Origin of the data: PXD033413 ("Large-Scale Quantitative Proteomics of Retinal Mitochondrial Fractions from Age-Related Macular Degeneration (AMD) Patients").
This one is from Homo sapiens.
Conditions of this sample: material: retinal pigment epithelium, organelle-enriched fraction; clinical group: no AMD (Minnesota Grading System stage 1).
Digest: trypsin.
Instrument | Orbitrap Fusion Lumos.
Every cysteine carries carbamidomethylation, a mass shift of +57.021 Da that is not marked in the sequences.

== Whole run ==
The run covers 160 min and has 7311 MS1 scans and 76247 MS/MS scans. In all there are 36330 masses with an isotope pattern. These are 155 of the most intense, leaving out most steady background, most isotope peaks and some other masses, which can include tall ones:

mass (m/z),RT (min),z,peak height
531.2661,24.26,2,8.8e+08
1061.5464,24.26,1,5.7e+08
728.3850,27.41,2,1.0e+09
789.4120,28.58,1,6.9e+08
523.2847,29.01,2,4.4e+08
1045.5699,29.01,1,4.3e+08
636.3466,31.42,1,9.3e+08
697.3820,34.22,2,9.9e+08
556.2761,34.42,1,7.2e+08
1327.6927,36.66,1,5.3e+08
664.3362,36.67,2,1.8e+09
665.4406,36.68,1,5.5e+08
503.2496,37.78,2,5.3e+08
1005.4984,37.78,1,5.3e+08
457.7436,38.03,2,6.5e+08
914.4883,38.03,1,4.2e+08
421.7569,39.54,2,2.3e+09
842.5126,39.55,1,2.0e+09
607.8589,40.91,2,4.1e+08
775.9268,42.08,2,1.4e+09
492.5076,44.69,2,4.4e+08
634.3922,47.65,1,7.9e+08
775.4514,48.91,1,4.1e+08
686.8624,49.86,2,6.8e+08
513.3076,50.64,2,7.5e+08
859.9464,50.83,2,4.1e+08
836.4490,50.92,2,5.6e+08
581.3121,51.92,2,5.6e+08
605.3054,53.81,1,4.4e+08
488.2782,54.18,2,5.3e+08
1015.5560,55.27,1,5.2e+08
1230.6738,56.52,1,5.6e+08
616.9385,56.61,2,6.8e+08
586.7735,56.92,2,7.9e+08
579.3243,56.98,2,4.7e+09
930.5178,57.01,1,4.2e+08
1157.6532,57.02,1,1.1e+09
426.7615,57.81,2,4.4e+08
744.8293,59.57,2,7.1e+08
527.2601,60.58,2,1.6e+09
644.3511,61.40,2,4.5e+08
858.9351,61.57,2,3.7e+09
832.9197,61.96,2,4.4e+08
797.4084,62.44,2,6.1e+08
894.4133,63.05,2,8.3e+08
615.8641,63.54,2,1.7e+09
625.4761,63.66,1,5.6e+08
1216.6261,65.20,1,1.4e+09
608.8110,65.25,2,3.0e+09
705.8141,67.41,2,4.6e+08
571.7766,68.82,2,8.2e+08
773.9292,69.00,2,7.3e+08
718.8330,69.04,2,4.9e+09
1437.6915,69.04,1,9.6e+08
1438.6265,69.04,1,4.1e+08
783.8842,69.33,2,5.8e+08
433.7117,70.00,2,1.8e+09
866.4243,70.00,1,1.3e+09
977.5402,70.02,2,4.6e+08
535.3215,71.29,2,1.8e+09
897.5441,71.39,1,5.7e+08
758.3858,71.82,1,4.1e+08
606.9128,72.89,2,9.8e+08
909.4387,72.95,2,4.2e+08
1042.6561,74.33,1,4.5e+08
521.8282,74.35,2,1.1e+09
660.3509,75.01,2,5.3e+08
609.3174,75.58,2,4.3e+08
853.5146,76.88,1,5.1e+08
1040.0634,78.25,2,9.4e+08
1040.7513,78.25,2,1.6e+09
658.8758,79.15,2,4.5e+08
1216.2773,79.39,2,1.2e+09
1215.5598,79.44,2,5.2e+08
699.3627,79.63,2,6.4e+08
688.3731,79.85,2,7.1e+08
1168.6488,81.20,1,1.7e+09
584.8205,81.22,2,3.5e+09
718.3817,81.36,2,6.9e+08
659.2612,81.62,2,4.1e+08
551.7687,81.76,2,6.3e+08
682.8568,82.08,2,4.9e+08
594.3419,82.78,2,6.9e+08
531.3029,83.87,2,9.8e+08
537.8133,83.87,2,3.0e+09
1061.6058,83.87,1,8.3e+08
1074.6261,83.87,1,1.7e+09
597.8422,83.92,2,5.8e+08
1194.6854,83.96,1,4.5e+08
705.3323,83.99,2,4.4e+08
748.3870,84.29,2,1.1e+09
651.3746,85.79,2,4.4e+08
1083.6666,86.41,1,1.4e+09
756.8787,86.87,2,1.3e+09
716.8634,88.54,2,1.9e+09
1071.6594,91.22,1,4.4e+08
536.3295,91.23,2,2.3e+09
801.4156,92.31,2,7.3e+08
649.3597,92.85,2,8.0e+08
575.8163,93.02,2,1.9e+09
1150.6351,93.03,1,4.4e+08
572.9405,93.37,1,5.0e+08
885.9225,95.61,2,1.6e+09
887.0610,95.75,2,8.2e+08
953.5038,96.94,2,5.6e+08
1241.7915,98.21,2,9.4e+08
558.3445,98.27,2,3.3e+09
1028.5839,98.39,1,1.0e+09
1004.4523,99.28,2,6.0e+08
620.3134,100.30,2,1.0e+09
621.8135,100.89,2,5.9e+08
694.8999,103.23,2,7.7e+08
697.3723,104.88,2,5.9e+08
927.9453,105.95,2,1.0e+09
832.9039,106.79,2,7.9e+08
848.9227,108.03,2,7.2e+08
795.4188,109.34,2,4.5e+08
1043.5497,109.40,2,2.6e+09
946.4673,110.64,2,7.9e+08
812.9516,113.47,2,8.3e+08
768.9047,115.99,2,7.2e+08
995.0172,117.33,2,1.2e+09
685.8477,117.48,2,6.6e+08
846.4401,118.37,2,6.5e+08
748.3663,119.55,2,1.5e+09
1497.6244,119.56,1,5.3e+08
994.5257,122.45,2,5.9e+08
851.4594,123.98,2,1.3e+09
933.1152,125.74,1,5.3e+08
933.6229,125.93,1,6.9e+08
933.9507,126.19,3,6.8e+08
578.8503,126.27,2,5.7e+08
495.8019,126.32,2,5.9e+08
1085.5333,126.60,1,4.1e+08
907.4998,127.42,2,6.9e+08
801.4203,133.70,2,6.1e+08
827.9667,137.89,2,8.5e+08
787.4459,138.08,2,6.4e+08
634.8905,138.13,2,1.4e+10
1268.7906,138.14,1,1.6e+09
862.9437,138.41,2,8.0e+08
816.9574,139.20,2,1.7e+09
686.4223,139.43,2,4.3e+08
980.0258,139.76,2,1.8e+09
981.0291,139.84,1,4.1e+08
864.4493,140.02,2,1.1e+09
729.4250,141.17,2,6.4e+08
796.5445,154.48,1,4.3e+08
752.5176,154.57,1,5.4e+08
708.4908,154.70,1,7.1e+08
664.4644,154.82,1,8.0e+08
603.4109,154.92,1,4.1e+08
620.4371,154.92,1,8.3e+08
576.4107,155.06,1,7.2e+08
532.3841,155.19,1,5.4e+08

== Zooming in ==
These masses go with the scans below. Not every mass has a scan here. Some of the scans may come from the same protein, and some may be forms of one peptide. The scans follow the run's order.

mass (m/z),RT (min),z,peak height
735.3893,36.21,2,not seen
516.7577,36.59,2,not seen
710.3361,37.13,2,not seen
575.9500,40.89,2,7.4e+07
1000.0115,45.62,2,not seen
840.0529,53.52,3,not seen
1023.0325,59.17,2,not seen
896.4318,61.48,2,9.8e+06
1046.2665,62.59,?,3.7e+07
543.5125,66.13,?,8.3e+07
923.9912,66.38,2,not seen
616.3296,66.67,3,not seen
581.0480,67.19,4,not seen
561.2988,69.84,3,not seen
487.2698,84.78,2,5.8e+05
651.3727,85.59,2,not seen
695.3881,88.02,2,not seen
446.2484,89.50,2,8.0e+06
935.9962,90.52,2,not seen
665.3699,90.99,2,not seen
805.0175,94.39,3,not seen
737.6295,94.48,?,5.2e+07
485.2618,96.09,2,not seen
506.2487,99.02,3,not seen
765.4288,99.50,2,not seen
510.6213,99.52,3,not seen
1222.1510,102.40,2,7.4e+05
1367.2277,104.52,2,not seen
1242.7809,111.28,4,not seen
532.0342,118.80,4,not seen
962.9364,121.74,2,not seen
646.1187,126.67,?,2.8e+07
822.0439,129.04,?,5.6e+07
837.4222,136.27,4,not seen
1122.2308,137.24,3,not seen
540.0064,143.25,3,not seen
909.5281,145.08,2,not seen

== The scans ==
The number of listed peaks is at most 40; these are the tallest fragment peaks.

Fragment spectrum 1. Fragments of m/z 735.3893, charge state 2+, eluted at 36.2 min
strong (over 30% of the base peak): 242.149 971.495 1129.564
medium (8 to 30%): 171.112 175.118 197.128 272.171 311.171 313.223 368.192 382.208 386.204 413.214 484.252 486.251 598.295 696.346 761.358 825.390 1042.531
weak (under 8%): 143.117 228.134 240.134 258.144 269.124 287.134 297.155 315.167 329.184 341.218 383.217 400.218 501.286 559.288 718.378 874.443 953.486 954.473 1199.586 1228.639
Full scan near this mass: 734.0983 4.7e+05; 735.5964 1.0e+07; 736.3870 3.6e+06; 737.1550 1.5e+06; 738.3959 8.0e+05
Peptide call: IGAVSAPIYNAHEK
Confidence: firm, 99%
Peaks accounted for: a2+ 143.117; b2+ 171.112; internal-GAV 228.134; b3+ 242.149; y2-H2O+ 258.144; a4+ 313.223; internal-GAVS 315.167; internal-AVSA 329.184; b4+ 341.218; y3+ 413.214; y4+ 484.252; y8++ 486.251; internal-PIYNA 559.288; y5+ 598.295; internal-PIYNAH 696.346; y6+ 761.358; y7+ 874.443; y8-H2O+ 953.486; y8-NH3+ 954.473; y8+ 971.495; y9+ 1042.531; y10+ 1129.564; y11+ 1228.639

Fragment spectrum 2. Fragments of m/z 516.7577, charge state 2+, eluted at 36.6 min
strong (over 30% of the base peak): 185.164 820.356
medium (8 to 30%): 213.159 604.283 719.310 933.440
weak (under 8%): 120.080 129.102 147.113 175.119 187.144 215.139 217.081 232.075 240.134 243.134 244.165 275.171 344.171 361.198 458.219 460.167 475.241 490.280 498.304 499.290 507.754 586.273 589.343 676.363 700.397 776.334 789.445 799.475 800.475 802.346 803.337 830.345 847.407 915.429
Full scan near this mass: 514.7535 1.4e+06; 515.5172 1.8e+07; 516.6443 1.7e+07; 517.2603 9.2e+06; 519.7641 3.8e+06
Peptide call: VITDENWR
Confidence: firm, 99%
Peaks accounted for: y1+ 175.119; a2+ 185.164; internal-IT-CO 187.144; b2+ 213.159; internal-IT 215.139; internal-TD 217.081; y2-NH3+ 344.171; y2+ 361.198; y3-NH3+ 458.219; internal-TDEN 460.167; y3+ 475.241; precursor-H2O++ 507.754; y4-H2O+ 586.273; y4+ 604.283; y5+ 719.310; y6-H2O+ 802.346; y6-NH3+ 803.337; y6+ 820.356; y7-H2O+ 915.429; y7+ 933.440

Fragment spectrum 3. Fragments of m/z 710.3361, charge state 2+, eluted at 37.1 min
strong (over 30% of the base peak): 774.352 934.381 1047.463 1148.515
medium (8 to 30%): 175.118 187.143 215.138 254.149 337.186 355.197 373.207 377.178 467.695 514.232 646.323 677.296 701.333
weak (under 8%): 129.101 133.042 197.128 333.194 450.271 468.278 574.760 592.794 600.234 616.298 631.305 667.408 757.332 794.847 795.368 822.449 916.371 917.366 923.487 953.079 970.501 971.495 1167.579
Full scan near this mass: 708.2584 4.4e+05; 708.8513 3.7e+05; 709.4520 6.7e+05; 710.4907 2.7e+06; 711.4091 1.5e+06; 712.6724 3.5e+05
Peptide call: GTLTLCPYHSDR
Confidence: firm, 99%
Peaks accounted for: C(cam) immonium 133.042; y1+ 175.118; internal-TL-CO 187.143; internal-TL-H2O 197.128; internal-TL 215.138; b3-H2O+ 254.149; b4-H2O+ 355.197; b4+ 373.207; y3+ 377.178; y7++ 467.695; b5-H2O+ 468.278; y4+ 514.232; y9++ 574.760; y10++ 631.305; b6+ 646.323; y5+ 677.296; precursor-H2O++ 701.333; y6-NH3+ 757.332; y6+ 774.352; y7-H2O+ 916.371; y7-NH3+ 917.366; y7+ 934.381; y8+ 1047.463; y9+ 1148.515

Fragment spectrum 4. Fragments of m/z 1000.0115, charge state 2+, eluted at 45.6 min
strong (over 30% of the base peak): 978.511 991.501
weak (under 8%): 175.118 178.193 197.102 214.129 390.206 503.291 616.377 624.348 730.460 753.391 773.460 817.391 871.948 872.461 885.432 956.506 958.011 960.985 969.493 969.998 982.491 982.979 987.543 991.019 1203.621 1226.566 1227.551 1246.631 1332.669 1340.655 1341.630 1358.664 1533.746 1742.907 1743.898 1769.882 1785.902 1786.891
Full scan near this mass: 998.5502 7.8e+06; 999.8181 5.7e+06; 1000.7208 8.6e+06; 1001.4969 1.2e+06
Peptide call: GRPLAEESEQER[Deamidated]LLGGTR
Confidence: speculative, 30%
Close rivals: GRPLAEESEQ[Deamidated]ERLLGGTR, speculative, 5%
Peaks accounted for (best match): y1+ 175.118; b2-NH3+ 197.102; b2+ 214.129; y4+ 390.206; y5+ 503.291; y6+ 616.377; b6+ 624.348; b7+ 753.391; y7+ 773.460; precursor-H2O++ 991.019; precursor-NH3++ 991.501; b11+ 1226.566; y11+ 1246.631; y12-NH3+ 1358.664; y16+ 1785.902; y16+ isotope 1786.891

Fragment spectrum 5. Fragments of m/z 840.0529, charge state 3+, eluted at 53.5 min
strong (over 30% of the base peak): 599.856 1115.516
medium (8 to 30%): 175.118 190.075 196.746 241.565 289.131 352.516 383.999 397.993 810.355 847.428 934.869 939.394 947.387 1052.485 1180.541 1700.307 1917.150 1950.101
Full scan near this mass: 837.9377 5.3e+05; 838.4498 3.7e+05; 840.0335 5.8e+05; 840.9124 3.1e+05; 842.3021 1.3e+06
Peptide call: KCPFYAAEQDKGALEGSSCPFR
Confidence: good, 90%
Peaks accounted for: y1+ 175.118; b2+ 289.131; y7+ 810.355; y8+ 939.394; y9+ 1052.485; y20++ 1115.516; y11+ 1180.541

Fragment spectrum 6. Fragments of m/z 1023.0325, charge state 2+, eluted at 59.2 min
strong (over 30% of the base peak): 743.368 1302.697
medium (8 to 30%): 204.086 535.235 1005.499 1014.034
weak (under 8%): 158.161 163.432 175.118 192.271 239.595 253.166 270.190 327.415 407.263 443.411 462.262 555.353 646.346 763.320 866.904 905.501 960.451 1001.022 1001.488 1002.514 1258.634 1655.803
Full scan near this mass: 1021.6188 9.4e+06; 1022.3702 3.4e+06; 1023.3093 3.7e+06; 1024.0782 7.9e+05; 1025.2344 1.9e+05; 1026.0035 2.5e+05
Peptide call: LRETQDPTAQSLAASLSTR
Confidence: tentative, 60%
Peaks accounted for: y1+ 175.118; b2-NH3+ 253.166; b2+ 270.190; b6+ 743.368; y9+ 905.501; precursor-H2O++ 1014.034; y13+ 1302.697

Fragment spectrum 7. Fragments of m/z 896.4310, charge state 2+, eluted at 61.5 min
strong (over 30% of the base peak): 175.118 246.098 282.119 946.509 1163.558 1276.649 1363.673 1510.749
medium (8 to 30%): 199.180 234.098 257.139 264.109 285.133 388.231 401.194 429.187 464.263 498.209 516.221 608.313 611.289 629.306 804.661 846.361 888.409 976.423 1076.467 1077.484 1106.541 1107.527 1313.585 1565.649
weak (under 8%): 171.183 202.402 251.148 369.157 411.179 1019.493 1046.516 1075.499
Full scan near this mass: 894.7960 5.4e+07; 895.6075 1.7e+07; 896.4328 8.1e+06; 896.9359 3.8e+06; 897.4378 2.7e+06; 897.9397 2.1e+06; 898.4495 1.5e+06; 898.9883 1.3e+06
Peptide call: GSHFSLGCPQLGYAAAR
Confidence: firm, 99%
Peaks accounted for: y1+ 175.118; internal-HF-CO 257.139; b3-H2O+ 264.109; b3+ 282.119; internal-HF 285.133; y4+ 388.231; a4+ 401.194; b4-H2O+ 411.179; b4+ 429.187; b5-H2O+ 498.209; b5+ 516.221; y6+ 608.313; b6-H2O+ 611.289; b6+ 629.306; b8+ 846.361; y9+ 946.509; y10+ 1106.541; y11+ 1163.558; y12+ 1276.649; y13+ 1363.673; y14+ 1510.749

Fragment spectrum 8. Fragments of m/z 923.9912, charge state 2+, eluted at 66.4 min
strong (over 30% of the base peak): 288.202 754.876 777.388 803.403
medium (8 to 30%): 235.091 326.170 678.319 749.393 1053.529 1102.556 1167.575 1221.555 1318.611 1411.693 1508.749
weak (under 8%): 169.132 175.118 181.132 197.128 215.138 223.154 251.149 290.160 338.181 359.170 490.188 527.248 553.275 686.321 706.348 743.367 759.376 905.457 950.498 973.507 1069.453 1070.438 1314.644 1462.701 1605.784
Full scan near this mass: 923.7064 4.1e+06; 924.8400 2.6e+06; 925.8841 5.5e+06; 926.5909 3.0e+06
Peptide call: KIPPPFNPNVAGPDDIR
Confidence: firm, 99%
Peaks accounted for: y1+ 175.118; y2+ 288.202; internal-PFN 359.170; internal-PPPFN 553.275; y13++ 706.348; y7+ 743.367; y14++ 754.876; y15++ 803.403; y10+ 1053.529; y11+ 1167.575; y12+ 1314.644; y13+ 1411.693; y14+ 1508.749; y15+ 1605.784

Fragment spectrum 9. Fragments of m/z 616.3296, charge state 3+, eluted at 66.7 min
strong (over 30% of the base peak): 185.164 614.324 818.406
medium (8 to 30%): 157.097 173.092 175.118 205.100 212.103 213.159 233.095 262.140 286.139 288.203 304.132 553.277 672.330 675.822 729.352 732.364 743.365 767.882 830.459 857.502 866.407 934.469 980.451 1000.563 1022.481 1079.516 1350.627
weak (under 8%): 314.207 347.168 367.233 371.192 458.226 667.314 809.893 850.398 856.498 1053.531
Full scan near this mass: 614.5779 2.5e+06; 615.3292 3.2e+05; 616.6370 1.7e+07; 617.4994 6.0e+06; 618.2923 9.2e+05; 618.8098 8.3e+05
Same neutral mass as scan 8, in a different charge state and at about the same time. Shared peaks include that scan's y1+, y2+, y7+ and y10+.
Peptide call: KIPPPFNPNVAGPDDIR
Confidence: good, 90%
Peaks accounted for: y1+ 175.118; y2+ 288.203; y6+ 672.330; y7+ 743.365; y10+ 1053.531

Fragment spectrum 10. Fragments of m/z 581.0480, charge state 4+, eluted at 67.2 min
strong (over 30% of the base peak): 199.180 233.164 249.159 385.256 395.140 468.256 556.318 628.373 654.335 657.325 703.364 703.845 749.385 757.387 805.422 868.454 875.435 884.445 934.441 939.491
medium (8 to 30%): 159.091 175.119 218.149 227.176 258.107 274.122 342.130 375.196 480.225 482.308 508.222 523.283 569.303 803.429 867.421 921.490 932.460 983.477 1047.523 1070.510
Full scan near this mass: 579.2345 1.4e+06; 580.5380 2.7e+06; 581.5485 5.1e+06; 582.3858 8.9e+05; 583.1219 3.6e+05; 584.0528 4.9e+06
Peptide call: FIVGKEEIPTHSFSPEAAYAK
Confidence: good, 90%
Peaks accounted for: y2+ 218.149; a2+ 233.164; y7++ 375.196; y5+ 523.283; y7+ 749.385; b7+ 803.429; y9+ 983.477; y10+ 1070.510

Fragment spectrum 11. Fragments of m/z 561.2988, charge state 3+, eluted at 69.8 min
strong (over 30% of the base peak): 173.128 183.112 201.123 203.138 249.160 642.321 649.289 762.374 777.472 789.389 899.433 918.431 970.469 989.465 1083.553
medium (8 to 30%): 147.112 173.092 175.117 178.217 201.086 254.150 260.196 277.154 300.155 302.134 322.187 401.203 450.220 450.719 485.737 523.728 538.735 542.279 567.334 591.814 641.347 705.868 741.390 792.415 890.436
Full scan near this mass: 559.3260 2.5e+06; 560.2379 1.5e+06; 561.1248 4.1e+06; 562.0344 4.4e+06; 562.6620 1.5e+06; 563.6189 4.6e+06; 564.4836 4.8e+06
Peptide call: VTAEVVLAHLGGGS[Formyl]TSR
Confidence: speculative, 35%
Close rivals: VTAEVVLAHLGGGSTS[Formyl]R, speculative, 35%; VTAEVVLAHLGGGST[Formyl]SR, speculative, 15%
Peaks accounted for (best match): internal-TA 173.092; a2+ 173.128; y1+ 175.117; b2-H2O+ 183.112; internal-AE 201.086; b2+ 201.123; b3-H2O+ 254.150; internal-AEV 300.155; internal-TAE 302.134; internal-LAH 322.187; b4+ 401.203; y9++ 450.220; y9++ isotope 450.719; y10++ 485.737; y11++ 542.279; y12++ 591.814; y13++ 641.347; y7+ 649.289; y14++ 705.868; y15++ 741.390; y8+ 762.374; y9+ 899.433; y10+ 970.469; y11+ 1083.553

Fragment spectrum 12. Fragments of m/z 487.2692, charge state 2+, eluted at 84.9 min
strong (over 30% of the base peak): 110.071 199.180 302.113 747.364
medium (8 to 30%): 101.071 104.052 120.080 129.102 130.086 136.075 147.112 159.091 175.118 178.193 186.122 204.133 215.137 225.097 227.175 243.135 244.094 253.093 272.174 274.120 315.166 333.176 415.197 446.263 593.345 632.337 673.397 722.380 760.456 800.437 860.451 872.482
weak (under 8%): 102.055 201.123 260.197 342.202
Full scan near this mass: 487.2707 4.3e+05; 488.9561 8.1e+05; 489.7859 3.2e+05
Peptide call: LLDWIEGK
Confidence: firm, 99%
Peaks accounted for: E immonium 102.055; y1-H2O+ 129.102; y1-NH3+ 130.086; y1+ 147.112; W immonium 159.091; y2-H2O+ 186.122; a2+ 199.180; y2+ 204.133; internal-IE-CO 215.137; b2+ 227.175; internal-IE 243.135; internal-DW-CO 274.120; internal-DW 302.113; y3-H2O+ 315.166; y3+ 333.176; b3+ 342.202; internal-LDW 415.197; y4+ 446.263; y5+ 632.337; y6+ 747.364; y7+ 860.451

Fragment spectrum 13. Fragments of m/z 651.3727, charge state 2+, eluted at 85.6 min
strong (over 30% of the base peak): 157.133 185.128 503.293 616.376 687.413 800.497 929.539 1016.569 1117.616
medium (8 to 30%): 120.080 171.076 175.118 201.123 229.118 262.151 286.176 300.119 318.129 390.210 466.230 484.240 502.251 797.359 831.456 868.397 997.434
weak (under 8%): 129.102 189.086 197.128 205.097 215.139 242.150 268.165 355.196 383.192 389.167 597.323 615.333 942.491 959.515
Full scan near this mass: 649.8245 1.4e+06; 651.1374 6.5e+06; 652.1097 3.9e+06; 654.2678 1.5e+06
Peptide call: ALTSEIALLQSR
Confidence: firm, 99%
Peaks accounted for: a2+ 157.133; internal-TS-H2O 171.076; y1+ 175.118; b2+ 185.128; internal-TS 189.086; internal-LT-H2O 197.128; internal-LT 215.139; internal-LQ 242.150; y2+ 262.151; b3-H2O+ 268.165; b3+ 286.176; internal-TSE-H2O 300.119; internal-TSE 318.129; b4-H2O+ 355.196; y3+ 390.210; b5-H2O+ 484.240; b5+ 502.251; y4+ 503.293; b6-H2O+ 597.323; b6+ 615.333; y5+ 616.376; y6+ 687.413; y7+ 800.497; y8+ 929.539; y9+ 1016.569; y10+ 1117.616

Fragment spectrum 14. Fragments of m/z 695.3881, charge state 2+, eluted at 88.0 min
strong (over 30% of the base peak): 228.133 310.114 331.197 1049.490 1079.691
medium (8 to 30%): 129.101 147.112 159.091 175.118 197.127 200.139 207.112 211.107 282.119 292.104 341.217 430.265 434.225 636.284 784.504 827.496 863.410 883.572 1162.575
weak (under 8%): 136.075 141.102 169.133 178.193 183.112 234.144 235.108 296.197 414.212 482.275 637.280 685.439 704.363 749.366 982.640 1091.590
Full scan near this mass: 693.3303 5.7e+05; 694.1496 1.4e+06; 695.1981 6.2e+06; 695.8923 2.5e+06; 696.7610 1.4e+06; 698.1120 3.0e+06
Peptide call: SFTGGLGQLVVPSK
Confidence: good, 90%
Peaks accounted for: y1-H2O+ 129.101; y1+ 147.112; a2+ 207.112; y2+ 234.144; b2+ 235.108; y3+ 331.197; y4+ 430.265; y8+ 827.496
Likely also present: LNIWNISDTADK/2 at m/z 695.35, with b2+ 228.133; b3+ 341.217; y4+ 434.225; y6+ 636.284; y7+ 749.366; y8+ 863.410; y9+ 1049.490; y10+ 1162.575

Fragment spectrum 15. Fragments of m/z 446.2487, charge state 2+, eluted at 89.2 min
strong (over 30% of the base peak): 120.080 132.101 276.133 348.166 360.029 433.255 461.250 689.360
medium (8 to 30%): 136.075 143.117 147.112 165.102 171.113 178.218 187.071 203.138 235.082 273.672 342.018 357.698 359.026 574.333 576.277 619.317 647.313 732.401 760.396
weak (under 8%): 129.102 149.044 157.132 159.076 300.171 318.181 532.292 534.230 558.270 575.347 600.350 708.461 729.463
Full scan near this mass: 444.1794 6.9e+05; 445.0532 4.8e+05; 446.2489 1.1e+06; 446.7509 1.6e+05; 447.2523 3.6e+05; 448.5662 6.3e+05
Peptide call: ID[Dehydrated]HILDAL
Confidence: good, 85%
Peaks accounted for: y1+ 132.101; internal-DA-CO 159.076; internal-DA 187.071; y2+ 203.138; internal-D[Dehydrated]H 235.082; b3+ 348.166; a4+ 433.255; b4+ 461.250; b5+ 574.333; b6+ 689.360; a7+ 732.401; b7+ 760.396

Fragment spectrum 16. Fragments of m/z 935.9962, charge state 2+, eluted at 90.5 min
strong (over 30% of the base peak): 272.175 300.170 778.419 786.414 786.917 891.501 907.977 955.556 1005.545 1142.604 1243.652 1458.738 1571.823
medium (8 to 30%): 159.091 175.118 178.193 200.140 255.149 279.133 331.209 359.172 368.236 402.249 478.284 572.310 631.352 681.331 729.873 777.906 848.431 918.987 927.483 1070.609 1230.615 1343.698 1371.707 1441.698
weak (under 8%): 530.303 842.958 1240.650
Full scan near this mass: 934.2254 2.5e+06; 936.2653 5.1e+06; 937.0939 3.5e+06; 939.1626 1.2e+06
Peptide call: WILSQTHNIFTQAGVR
Confidence: firm, 99%
Peaks accounted for: W immonium 159.091; y1+ 175.118; a2+ 272.175; b2+ 300.170; y3+ 331.209; y4+ 402.249; y5+ 530.303; y6+ 631.352; y13++ 729.873; y14-NH3++ 777.906; y7+ 778.419; y14++ 786.414; y14++ isotope 786.917; y15++ 842.958; b7-H2O+ 848.431; y8+ 891.501; precursor-NH3++ 927.483; y9+ 1005.545; y10+ 1142.604; b10+ 1240.650; y11+ 1243.652; y12+ 1371.707; y13+ 1458.738; y14+ 1571.823

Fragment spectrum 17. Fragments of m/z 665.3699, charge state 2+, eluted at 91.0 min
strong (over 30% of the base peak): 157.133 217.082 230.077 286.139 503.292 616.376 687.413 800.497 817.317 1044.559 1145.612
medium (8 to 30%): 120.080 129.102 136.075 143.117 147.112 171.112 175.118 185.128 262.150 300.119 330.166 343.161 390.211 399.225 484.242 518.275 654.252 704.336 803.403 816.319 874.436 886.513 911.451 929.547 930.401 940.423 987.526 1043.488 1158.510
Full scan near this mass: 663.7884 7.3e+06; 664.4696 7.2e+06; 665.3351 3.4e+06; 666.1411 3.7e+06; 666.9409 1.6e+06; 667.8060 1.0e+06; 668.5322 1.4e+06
Relative to scan 13, this peptide measures about 27.99 Da heavier. Shared peaks include that scan's y1+, y2+, y3+, y4+, y5+, y6+, y7+ and y8+. Shifted by that mass: scan 13's y9+ to 1044.559, y10+ to 1145.612.
Peptide call: ALTS[Formyl]EIALLQSR
Confidence: good, 90%
Peaks accounted for: a2+ 157.133; y1+ 175.118; b2+ 185.128; internal-TS[Formyl] 217.082; y2+ 262.150; internal-LTS[Formyl] 330.166; y3+ 390.211; y4+ 503.292; y5+ 616.376; y6+ 687.413; y7+ 800.497; y8+ 929.547; y9+ 1044.559; y10+ 1145.612

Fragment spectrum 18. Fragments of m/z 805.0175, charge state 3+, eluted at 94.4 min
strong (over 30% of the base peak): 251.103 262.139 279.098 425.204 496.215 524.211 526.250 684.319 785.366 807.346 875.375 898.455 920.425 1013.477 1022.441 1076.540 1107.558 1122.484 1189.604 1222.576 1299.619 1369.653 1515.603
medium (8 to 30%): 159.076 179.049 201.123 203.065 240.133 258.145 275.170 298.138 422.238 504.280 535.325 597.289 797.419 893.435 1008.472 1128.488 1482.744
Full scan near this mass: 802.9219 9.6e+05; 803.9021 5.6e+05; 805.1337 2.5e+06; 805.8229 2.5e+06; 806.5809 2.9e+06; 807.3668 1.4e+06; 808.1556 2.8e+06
Peptide call: DAEAHPWLSDYDDLTSATYDK
Confidence: firm, 99%
Peaks accounted for: a2+ 159.076; internal-LS 201.123; internal-SD 203.065; internal-DY-CO 251.103; y2+ 262.139; internal-DY 279.098; y3+ 425.204; a5+ 496.215; b5+ 524.211; y4+ 526.250; y5+ 597.289; y6+ 684.319; y7+ 785.366; b7+ 807.346; y8+ 898.455; b8+ 920.425; y9+ 1013.477; b10+ 1122.484; b13+ 1515.603
Likely also present: KLFDTLNEDLFQK/2 at m/z 805.92, with y2+ 275.170; y3+ 422.238; b4+ 504.280; y4+ 535.325; y7+ 893.435; b10+ 1189.604; y11+ 1369.653; y12+ 1482.744

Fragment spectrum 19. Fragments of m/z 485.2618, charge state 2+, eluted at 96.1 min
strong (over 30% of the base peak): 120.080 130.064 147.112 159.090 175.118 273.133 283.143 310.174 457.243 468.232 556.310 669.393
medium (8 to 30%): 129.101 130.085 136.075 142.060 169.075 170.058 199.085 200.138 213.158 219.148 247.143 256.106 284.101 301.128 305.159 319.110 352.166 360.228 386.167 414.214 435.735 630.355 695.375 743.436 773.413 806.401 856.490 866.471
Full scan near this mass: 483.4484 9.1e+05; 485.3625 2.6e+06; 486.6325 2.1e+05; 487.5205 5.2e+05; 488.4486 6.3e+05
Peptide call: NWLVFYK
Confidence: firm, 99%
Peaks accounted for: F immonium 120.080; y1-H2O+ 129.101; y1-NH3+ 130.085; Y immonium 136.075; y1+ 147.112; W immonium 159.090; internal-LV 213.158; internal-VF-CO 219.148; internal-VF 247.143; a2+ 273.133; b2-NH3+ 284.101; b2+ 301.128; y2+ 310.174; internal-LVF 360.228; b3+ 414.214; y3+ 457.243; y4+ 556.310; y5+ 669.393

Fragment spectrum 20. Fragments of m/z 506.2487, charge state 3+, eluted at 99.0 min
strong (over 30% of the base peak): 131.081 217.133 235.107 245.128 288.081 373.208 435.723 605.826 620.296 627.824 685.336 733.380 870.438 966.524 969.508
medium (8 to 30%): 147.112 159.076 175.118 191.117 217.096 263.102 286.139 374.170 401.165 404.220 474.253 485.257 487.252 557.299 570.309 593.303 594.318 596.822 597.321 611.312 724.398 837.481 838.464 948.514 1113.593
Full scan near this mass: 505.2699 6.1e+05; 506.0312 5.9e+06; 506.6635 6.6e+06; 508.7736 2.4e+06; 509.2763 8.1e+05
Peptide call: FDDGLVHLCWVR
Confidence: firm, 99%
Peaks accounted for: y1+ 175.118; a2+ 235.107; b2+ 263.102; internal-DGL 286.139; internal-DDG 288.081; internal-DDGL 401.165; y6++ 435.723; y7++ 485.257; y9++ 570.309; y4+ 620.296; y10++ 627.824; y11++ 685.336; y5+ 733.380; y6+ 870.438; y7+ 969.508

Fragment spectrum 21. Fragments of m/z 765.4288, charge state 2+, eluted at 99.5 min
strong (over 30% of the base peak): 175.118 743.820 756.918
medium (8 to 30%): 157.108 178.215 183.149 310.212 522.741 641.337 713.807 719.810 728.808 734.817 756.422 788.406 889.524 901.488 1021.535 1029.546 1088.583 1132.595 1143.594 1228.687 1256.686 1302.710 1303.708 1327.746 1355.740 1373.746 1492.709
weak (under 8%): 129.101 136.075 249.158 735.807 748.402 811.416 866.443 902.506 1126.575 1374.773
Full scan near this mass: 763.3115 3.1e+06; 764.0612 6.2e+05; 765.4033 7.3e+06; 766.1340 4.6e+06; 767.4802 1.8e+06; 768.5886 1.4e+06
Peptide call: RAGLNEFIQNLVR
Confidence: firm, 99%
Peaks accounted for: y1-H2O+ 157.108; y1+ 175.118; b6+ 641.337; precursor-H2O++ 756.422; precursor-NH3++ 756.918; b7+ 788.406; y7+ 889.524; b8+ 901.488; b9+ 1029.546; b10-NH3+ 1126.575; y9+ 1132.595; b10+ 1143.594; y10-NH3+ 1228.687; b11+ 1256.686; y11+ 1302.710; y11+ isotope 1303.708; a12+ 1327.746; b12+ 1355.740; y12+ 1373.746

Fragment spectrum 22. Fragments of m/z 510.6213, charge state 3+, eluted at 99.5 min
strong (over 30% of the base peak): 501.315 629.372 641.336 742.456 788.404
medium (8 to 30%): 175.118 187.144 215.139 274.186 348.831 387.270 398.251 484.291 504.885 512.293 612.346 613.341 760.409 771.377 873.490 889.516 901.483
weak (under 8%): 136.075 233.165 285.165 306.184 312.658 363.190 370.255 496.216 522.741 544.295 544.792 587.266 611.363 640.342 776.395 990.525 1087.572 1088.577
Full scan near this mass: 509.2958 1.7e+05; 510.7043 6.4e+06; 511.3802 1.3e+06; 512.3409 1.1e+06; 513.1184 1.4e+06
The same neutral mass as scan 21, at another charge and at about the same time. Recurring here: scan 21's b6+, b7+, b8+, y1+ and y7+.
Peptide call: RAGLNEFIQNLVR
Confidence: firm, 99%
Peaks accounted for: y1+ 175.118; y2+ 274.186; b3+ 285.165; b6-NH3++ 312.658; a4+ 370.255; y3+ 387.270; b4+ 398.251; y4-NH3+ 484.291; y4+ 501.315; b5+ 512.293; y5-NH3+ 612.346; a6+ 613.341; y5+ 629.372; b6+ 641.336; y6+ 742.456; a7+ 760.409; b7-NH3+ 771.377; b7+ 788.404; a8+ 873.490; y7+ 889.516; b8+ 901.483

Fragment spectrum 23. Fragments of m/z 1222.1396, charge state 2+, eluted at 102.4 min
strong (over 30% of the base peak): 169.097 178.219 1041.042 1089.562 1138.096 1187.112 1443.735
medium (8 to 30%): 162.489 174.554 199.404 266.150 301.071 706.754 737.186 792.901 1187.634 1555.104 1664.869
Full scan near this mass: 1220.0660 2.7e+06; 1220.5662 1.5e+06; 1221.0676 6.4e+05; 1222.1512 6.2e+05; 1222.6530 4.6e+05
Peptide call: APPPPPLAASTPLLHGEFGSYPAR
Confidence: tentative, 60%
Peaks accounted for: b2+ 169.097; b3+ 266.150; y20++ 1041.042; y21++ 1089.562; y22++ 1138.096; y13+ 1443.735

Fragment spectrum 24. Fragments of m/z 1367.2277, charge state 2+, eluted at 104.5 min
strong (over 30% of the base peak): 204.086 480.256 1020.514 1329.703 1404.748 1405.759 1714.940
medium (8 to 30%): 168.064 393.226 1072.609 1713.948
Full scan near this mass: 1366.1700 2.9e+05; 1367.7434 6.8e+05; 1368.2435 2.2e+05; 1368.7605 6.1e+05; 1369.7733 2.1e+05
Peptide call: AALHSPVSEGAPVIPPSSGLPLPTPDAR
Confidence: tentative, 60%
Peaks accounted for: b4+ 393.226; b5+ 480.256; b11+ 1020.514; b14+ 1329.703; y14+ 1404.748; y14+ isotope 1405.759; y17+ 1713.948; y17+ isotope 1714.940

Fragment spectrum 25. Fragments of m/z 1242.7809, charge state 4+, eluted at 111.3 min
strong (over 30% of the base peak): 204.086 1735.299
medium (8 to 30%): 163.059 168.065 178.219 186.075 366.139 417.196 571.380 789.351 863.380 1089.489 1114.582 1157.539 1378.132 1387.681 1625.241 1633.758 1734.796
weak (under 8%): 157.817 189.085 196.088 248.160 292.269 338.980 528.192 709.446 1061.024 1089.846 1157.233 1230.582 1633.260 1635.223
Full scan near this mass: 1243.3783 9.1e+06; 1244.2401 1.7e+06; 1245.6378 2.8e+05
Peptide call: TSLDWWITDKCNMIN[Glycan:HexNAc2Hex8]GTDGDSFHPLITK
Confidence: good, 90%
Peaks accounted for: oxonium HexNAc-2H2O 168.065; oxonium HexNAc-H2O 186.075; b2+ 189.085; oxonium HexNAc 204.086; y2+ 248.160; oxonium HexHexNAc 366.139; b4+ 417.196; oxonium Hex2HexNAc 528.192; y5+ 571.380; b6+ 789.351; y10+ 1114.582; y22-NH3++ 1230.582; y13+ 1387.681; Y0++ 1633.260; Y0++ isotope 1633.758; Y1++ 1734.796; Y1++ isotope 1735.299

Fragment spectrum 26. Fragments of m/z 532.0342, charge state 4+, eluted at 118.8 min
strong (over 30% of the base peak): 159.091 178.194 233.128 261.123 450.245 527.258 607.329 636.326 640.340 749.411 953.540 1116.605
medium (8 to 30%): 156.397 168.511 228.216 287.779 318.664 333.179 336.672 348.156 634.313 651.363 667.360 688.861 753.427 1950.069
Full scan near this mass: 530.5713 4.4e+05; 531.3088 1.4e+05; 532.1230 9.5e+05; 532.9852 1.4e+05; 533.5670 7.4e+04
Peptide call: HAIQWLYPYSILLGHEGK
Confidence: firm, 99%
Peaks accounted for: W immonium 159.091; internal-YP-CO 233.128; internal-YP 261.123; b5++ 318.664; y3+ 333.179; internal-PYS 348.156; b4+ 450.245; y5+ 527.258; y11++ 607.329; b5+ 636.326; y6+ 640.340; y12++ 688.861; b6+ 749.411; y7+ 753.427; y9+ 953.540; y10+ 1116.605

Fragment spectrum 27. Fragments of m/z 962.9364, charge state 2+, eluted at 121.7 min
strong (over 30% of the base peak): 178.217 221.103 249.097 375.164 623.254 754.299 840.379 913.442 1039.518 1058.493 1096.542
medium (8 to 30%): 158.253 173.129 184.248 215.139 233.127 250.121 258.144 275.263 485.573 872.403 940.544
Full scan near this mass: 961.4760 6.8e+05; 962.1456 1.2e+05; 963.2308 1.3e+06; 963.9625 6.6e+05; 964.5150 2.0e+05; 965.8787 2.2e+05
Peptide call: [Gln->pyro-Glu]-QHPYNMIMFNYLDQK
Confidence: good, 90%
Peaks accounted for: a2+ 221.103; b2+ 249.097; y2-NH3+ 258.144; internal-PYN 375.164; b5+ 623.254; b6+ 754.299; y8+ 1058.493

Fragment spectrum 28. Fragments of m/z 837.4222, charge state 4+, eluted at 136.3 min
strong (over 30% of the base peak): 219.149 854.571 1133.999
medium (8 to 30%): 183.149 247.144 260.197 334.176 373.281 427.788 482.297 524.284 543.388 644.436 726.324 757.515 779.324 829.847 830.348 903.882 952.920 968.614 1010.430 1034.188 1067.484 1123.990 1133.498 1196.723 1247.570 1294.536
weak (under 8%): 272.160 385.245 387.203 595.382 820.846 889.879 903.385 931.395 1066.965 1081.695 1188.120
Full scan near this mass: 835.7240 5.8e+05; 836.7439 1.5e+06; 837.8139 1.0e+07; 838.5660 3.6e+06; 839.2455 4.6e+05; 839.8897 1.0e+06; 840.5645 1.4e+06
Peptide call: FVSAIEGMHPNQED[Dehydrated]HETFVDINPLTGIILK
Confidence: speculative, 25%
Close rivals: FVSAIEGMHPNQEDHET[Dehydrated]FVDINPLTGIILK, speculative, 10%
Peaks accounted for (best match): a2+ 219.149; b2+ 247.144; y2+ 260.197; internal-SAI 272.160; b3+ 334.176; y3+ 373.281; internal-LTGI 385.245; b4-H2O+ 387.203; y8++ 427.788; internal-PLTGI 482.297; y5+ 543.388; internal-PLTGII 595.382; y6+ 644.436; y7+ 757.515; y8+ 854.571; b17++ 952.920; y9+ 968.614; y28+++ 1034.188; b19-NH3++ 1067.484; y10+ 1081.695; b20++ 1133.498; b20++ isotope 1133.999; y21++ 1188.120; y11+ 1196.723

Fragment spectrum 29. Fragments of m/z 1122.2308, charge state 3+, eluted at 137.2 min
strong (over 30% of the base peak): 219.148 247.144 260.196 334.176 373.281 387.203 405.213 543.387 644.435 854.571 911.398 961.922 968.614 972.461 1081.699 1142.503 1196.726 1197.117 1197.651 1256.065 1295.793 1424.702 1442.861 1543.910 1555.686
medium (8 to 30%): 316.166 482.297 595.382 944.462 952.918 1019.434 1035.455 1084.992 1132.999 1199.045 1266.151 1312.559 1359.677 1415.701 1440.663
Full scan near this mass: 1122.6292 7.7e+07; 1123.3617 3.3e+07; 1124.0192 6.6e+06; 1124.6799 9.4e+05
Peptide call: FVSAIEGMHPNQEDHETFVDINPLTGIILK
Confidence: firm, 99%
Peaks accounted for: a2+ 219.148; b2+ 247.144; y2+ 260.196; b3-H2O+ 316.166; b3+ 334.176; y3+ 373.281; b4-H2O+ 387.203; b4+ 405.213; internal-PLTGI 482.297; y5+ 543.387; internal-PLTGII 595.382; y6+ 644.435; y8+ 854.571; b16++ 911.398; a9+ 944.462; b17-H2O++ 952.918; b17++ 961.922; y9+ 968.614; b9+ 972.461; b18++ 1035.455; y10+ 1081.699; b19++ 1084.992; b20++ 1142.503; y11+ 1196.726; y21++ 1197.117; b21++ 1199.045; b22++ 1256.065; y12+ 1295.793; y24++ 1359.677; y25-NH3++ 1415.701; b13+ 1440.663; y13+ 1442.861; y14+ 1543.910; b14+ 1555.686

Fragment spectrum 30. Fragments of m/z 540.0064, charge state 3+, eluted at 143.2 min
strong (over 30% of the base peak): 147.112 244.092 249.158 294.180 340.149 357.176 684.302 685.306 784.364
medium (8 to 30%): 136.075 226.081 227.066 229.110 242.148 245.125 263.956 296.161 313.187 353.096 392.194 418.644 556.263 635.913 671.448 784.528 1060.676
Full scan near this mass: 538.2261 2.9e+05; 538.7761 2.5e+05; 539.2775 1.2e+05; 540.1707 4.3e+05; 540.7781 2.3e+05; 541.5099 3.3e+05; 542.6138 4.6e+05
Peptide call: IYAPLYLIAAILRK
Confidence: good, 90%
Peaks accounted for: Y immonium 136.075; y1+ 147.112; a2+ 249.158; y11++ 635.913; y6+ 671.448; y7+ 784.528; y9+ 1060.676

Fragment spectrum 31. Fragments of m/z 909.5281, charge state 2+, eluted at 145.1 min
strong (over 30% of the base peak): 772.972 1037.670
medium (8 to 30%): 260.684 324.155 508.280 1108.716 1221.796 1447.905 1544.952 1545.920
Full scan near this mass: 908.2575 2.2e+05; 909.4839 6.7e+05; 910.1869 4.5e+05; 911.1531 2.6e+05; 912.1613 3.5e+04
Peptide call: LCPPELAPAELLLLLR
Confidence: good, 90%
Peaks accounted for: internal-PPE 324.155; internal-PPELA 508.280; y14++ 772.972; y9+ 1037.670; y10+ 1108.716; y11+ 1221.796; y13+ 1447.905; y14+ 1544.952

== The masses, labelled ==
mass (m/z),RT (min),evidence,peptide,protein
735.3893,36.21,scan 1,IGAVSAPIYNAHEK,VWA8
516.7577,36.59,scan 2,VITDENWR,TMX1
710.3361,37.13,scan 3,GTLTLCPYHSDR,PSMD2
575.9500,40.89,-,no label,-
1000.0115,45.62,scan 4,GRPLAEESEQER[Deamidated]LLGGTR (only a guess),"SLC35F6, if the peptide is right"
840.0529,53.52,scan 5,KCPFYAAEQDKGALEGSSCPFR,HMOX2
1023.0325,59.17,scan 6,LRETQDPTAQSLAASLSTR (uncertain),"VWA8, if the peptide is right"
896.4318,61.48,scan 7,GSHFSLGCPQLGYAAAR,SPHK2
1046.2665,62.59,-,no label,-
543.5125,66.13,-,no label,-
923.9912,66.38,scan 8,KIPPPFNPNVAGPDDIR,SGK3
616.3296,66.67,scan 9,KIPPPFNPNVAGPDDIR,SGK3
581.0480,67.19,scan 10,FIVGKEEIPTHSFSPEAAYAK,TMEM135
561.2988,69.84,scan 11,VTAEVVLAHLGGGS[Formyl]TSR (site uncertain),RPN1
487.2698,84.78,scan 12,LLDWIEGK,GAK
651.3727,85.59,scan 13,ALTSEIALLQSR,RPN1
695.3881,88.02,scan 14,SFTGGLGQLVVPSK,TSC22D4
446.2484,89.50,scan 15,ID[Dehydrated]HILDAL,RPN1
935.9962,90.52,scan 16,WILSQTHNIFTQAGVR,SLC30A7
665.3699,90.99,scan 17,ALTS[Formyl]EIALLQSR,RPN1
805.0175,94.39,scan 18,DAEAHPWLSDYDDLTSATYDK,PEX5
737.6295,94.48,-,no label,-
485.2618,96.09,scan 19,NWLVFYK,VWA8
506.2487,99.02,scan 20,FDDGLVHLCWVR,SPHK2
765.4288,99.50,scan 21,RAGLNEFIQNLVR,SGK3
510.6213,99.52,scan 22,RAGLNEFIQNLVR,SGK3
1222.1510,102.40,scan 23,APPPPPLAASTPLLHGEFGSYPAR (uncertain),"SPHK2, if the peptide is right"
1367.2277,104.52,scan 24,AALHSPVSEGAPVIPPSSGLPLPTPDAR (uncertain),"SPHK2, if the peptide is right"
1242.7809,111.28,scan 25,TSLDWWITDKCNMIN[Glycan:HexNAc2Hex8]GTDGDSFHPLITK,SCARB2
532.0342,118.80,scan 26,HAIQWLYPYSILLGHEGK,VWA8
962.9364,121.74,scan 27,[Gln->pyro-Glu]-QHPYNMIMFNYLDQK,RIGI
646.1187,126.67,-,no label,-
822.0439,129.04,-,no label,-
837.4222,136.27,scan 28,FVSAIEGMHPNQED[Dehydrated]HETFVDINPLTGIILK (only a guess),"SCARB2, if the peptide is right"
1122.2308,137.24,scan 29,FVSAIEGMHPNQEDHETFVDINPLTGIILK,SCARB2
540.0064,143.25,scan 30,IYAPLYLIAAILRK,TMEM135
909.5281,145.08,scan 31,LCPPELAPAELLLLLR,HPS6

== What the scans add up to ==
- Scans 1, 19 and 26: 3 peptides of von Willebrand factor A domain-containing protein 8 (VWA8, A3KMH1). These scans cover residues 335-352, 733-746 and 1238-1244 of its 1905 residues. Scan 6 may belong here too.
- Scans 7 and 20: 2 peptides of Sphingosine kinase 2 (SPHK2, Q9NRA0). These scans cover residues 561-572 and 590-606 of its 654 residues. Scans 23 and 24 may belong here too.
- Scans 8, 9, 21 and 22: 2 peptides of Serine/threonine-protein kinase Sgk3 (SGK3, Q96BR1). These scans cover residues 91-103 and 431-447 of its 496 residues.
- Scans 10 and 30: 2 peptides of Transmembrane protein 135 (TMEM135, Q86UB9). These scans cover residues 41-54 and 185-205 of its 458 residues.
- Scans 11, 13, 15 and 17: 3 peptides of Dolichyl-diphosphooligosaccharide--protein glycosyltransferase subunit 1 (RPN1, P04843). These scans cover residues 49-65, 525-536 and 600-607 of its 607 residues.
- Scans 25 and 29: 2 peptides of Lysosome membrane protein 2 (SCARB2, Q14108). These scans cover residues 235-262 and 349-378 of its 478 residues. Scan 28 may belong here too.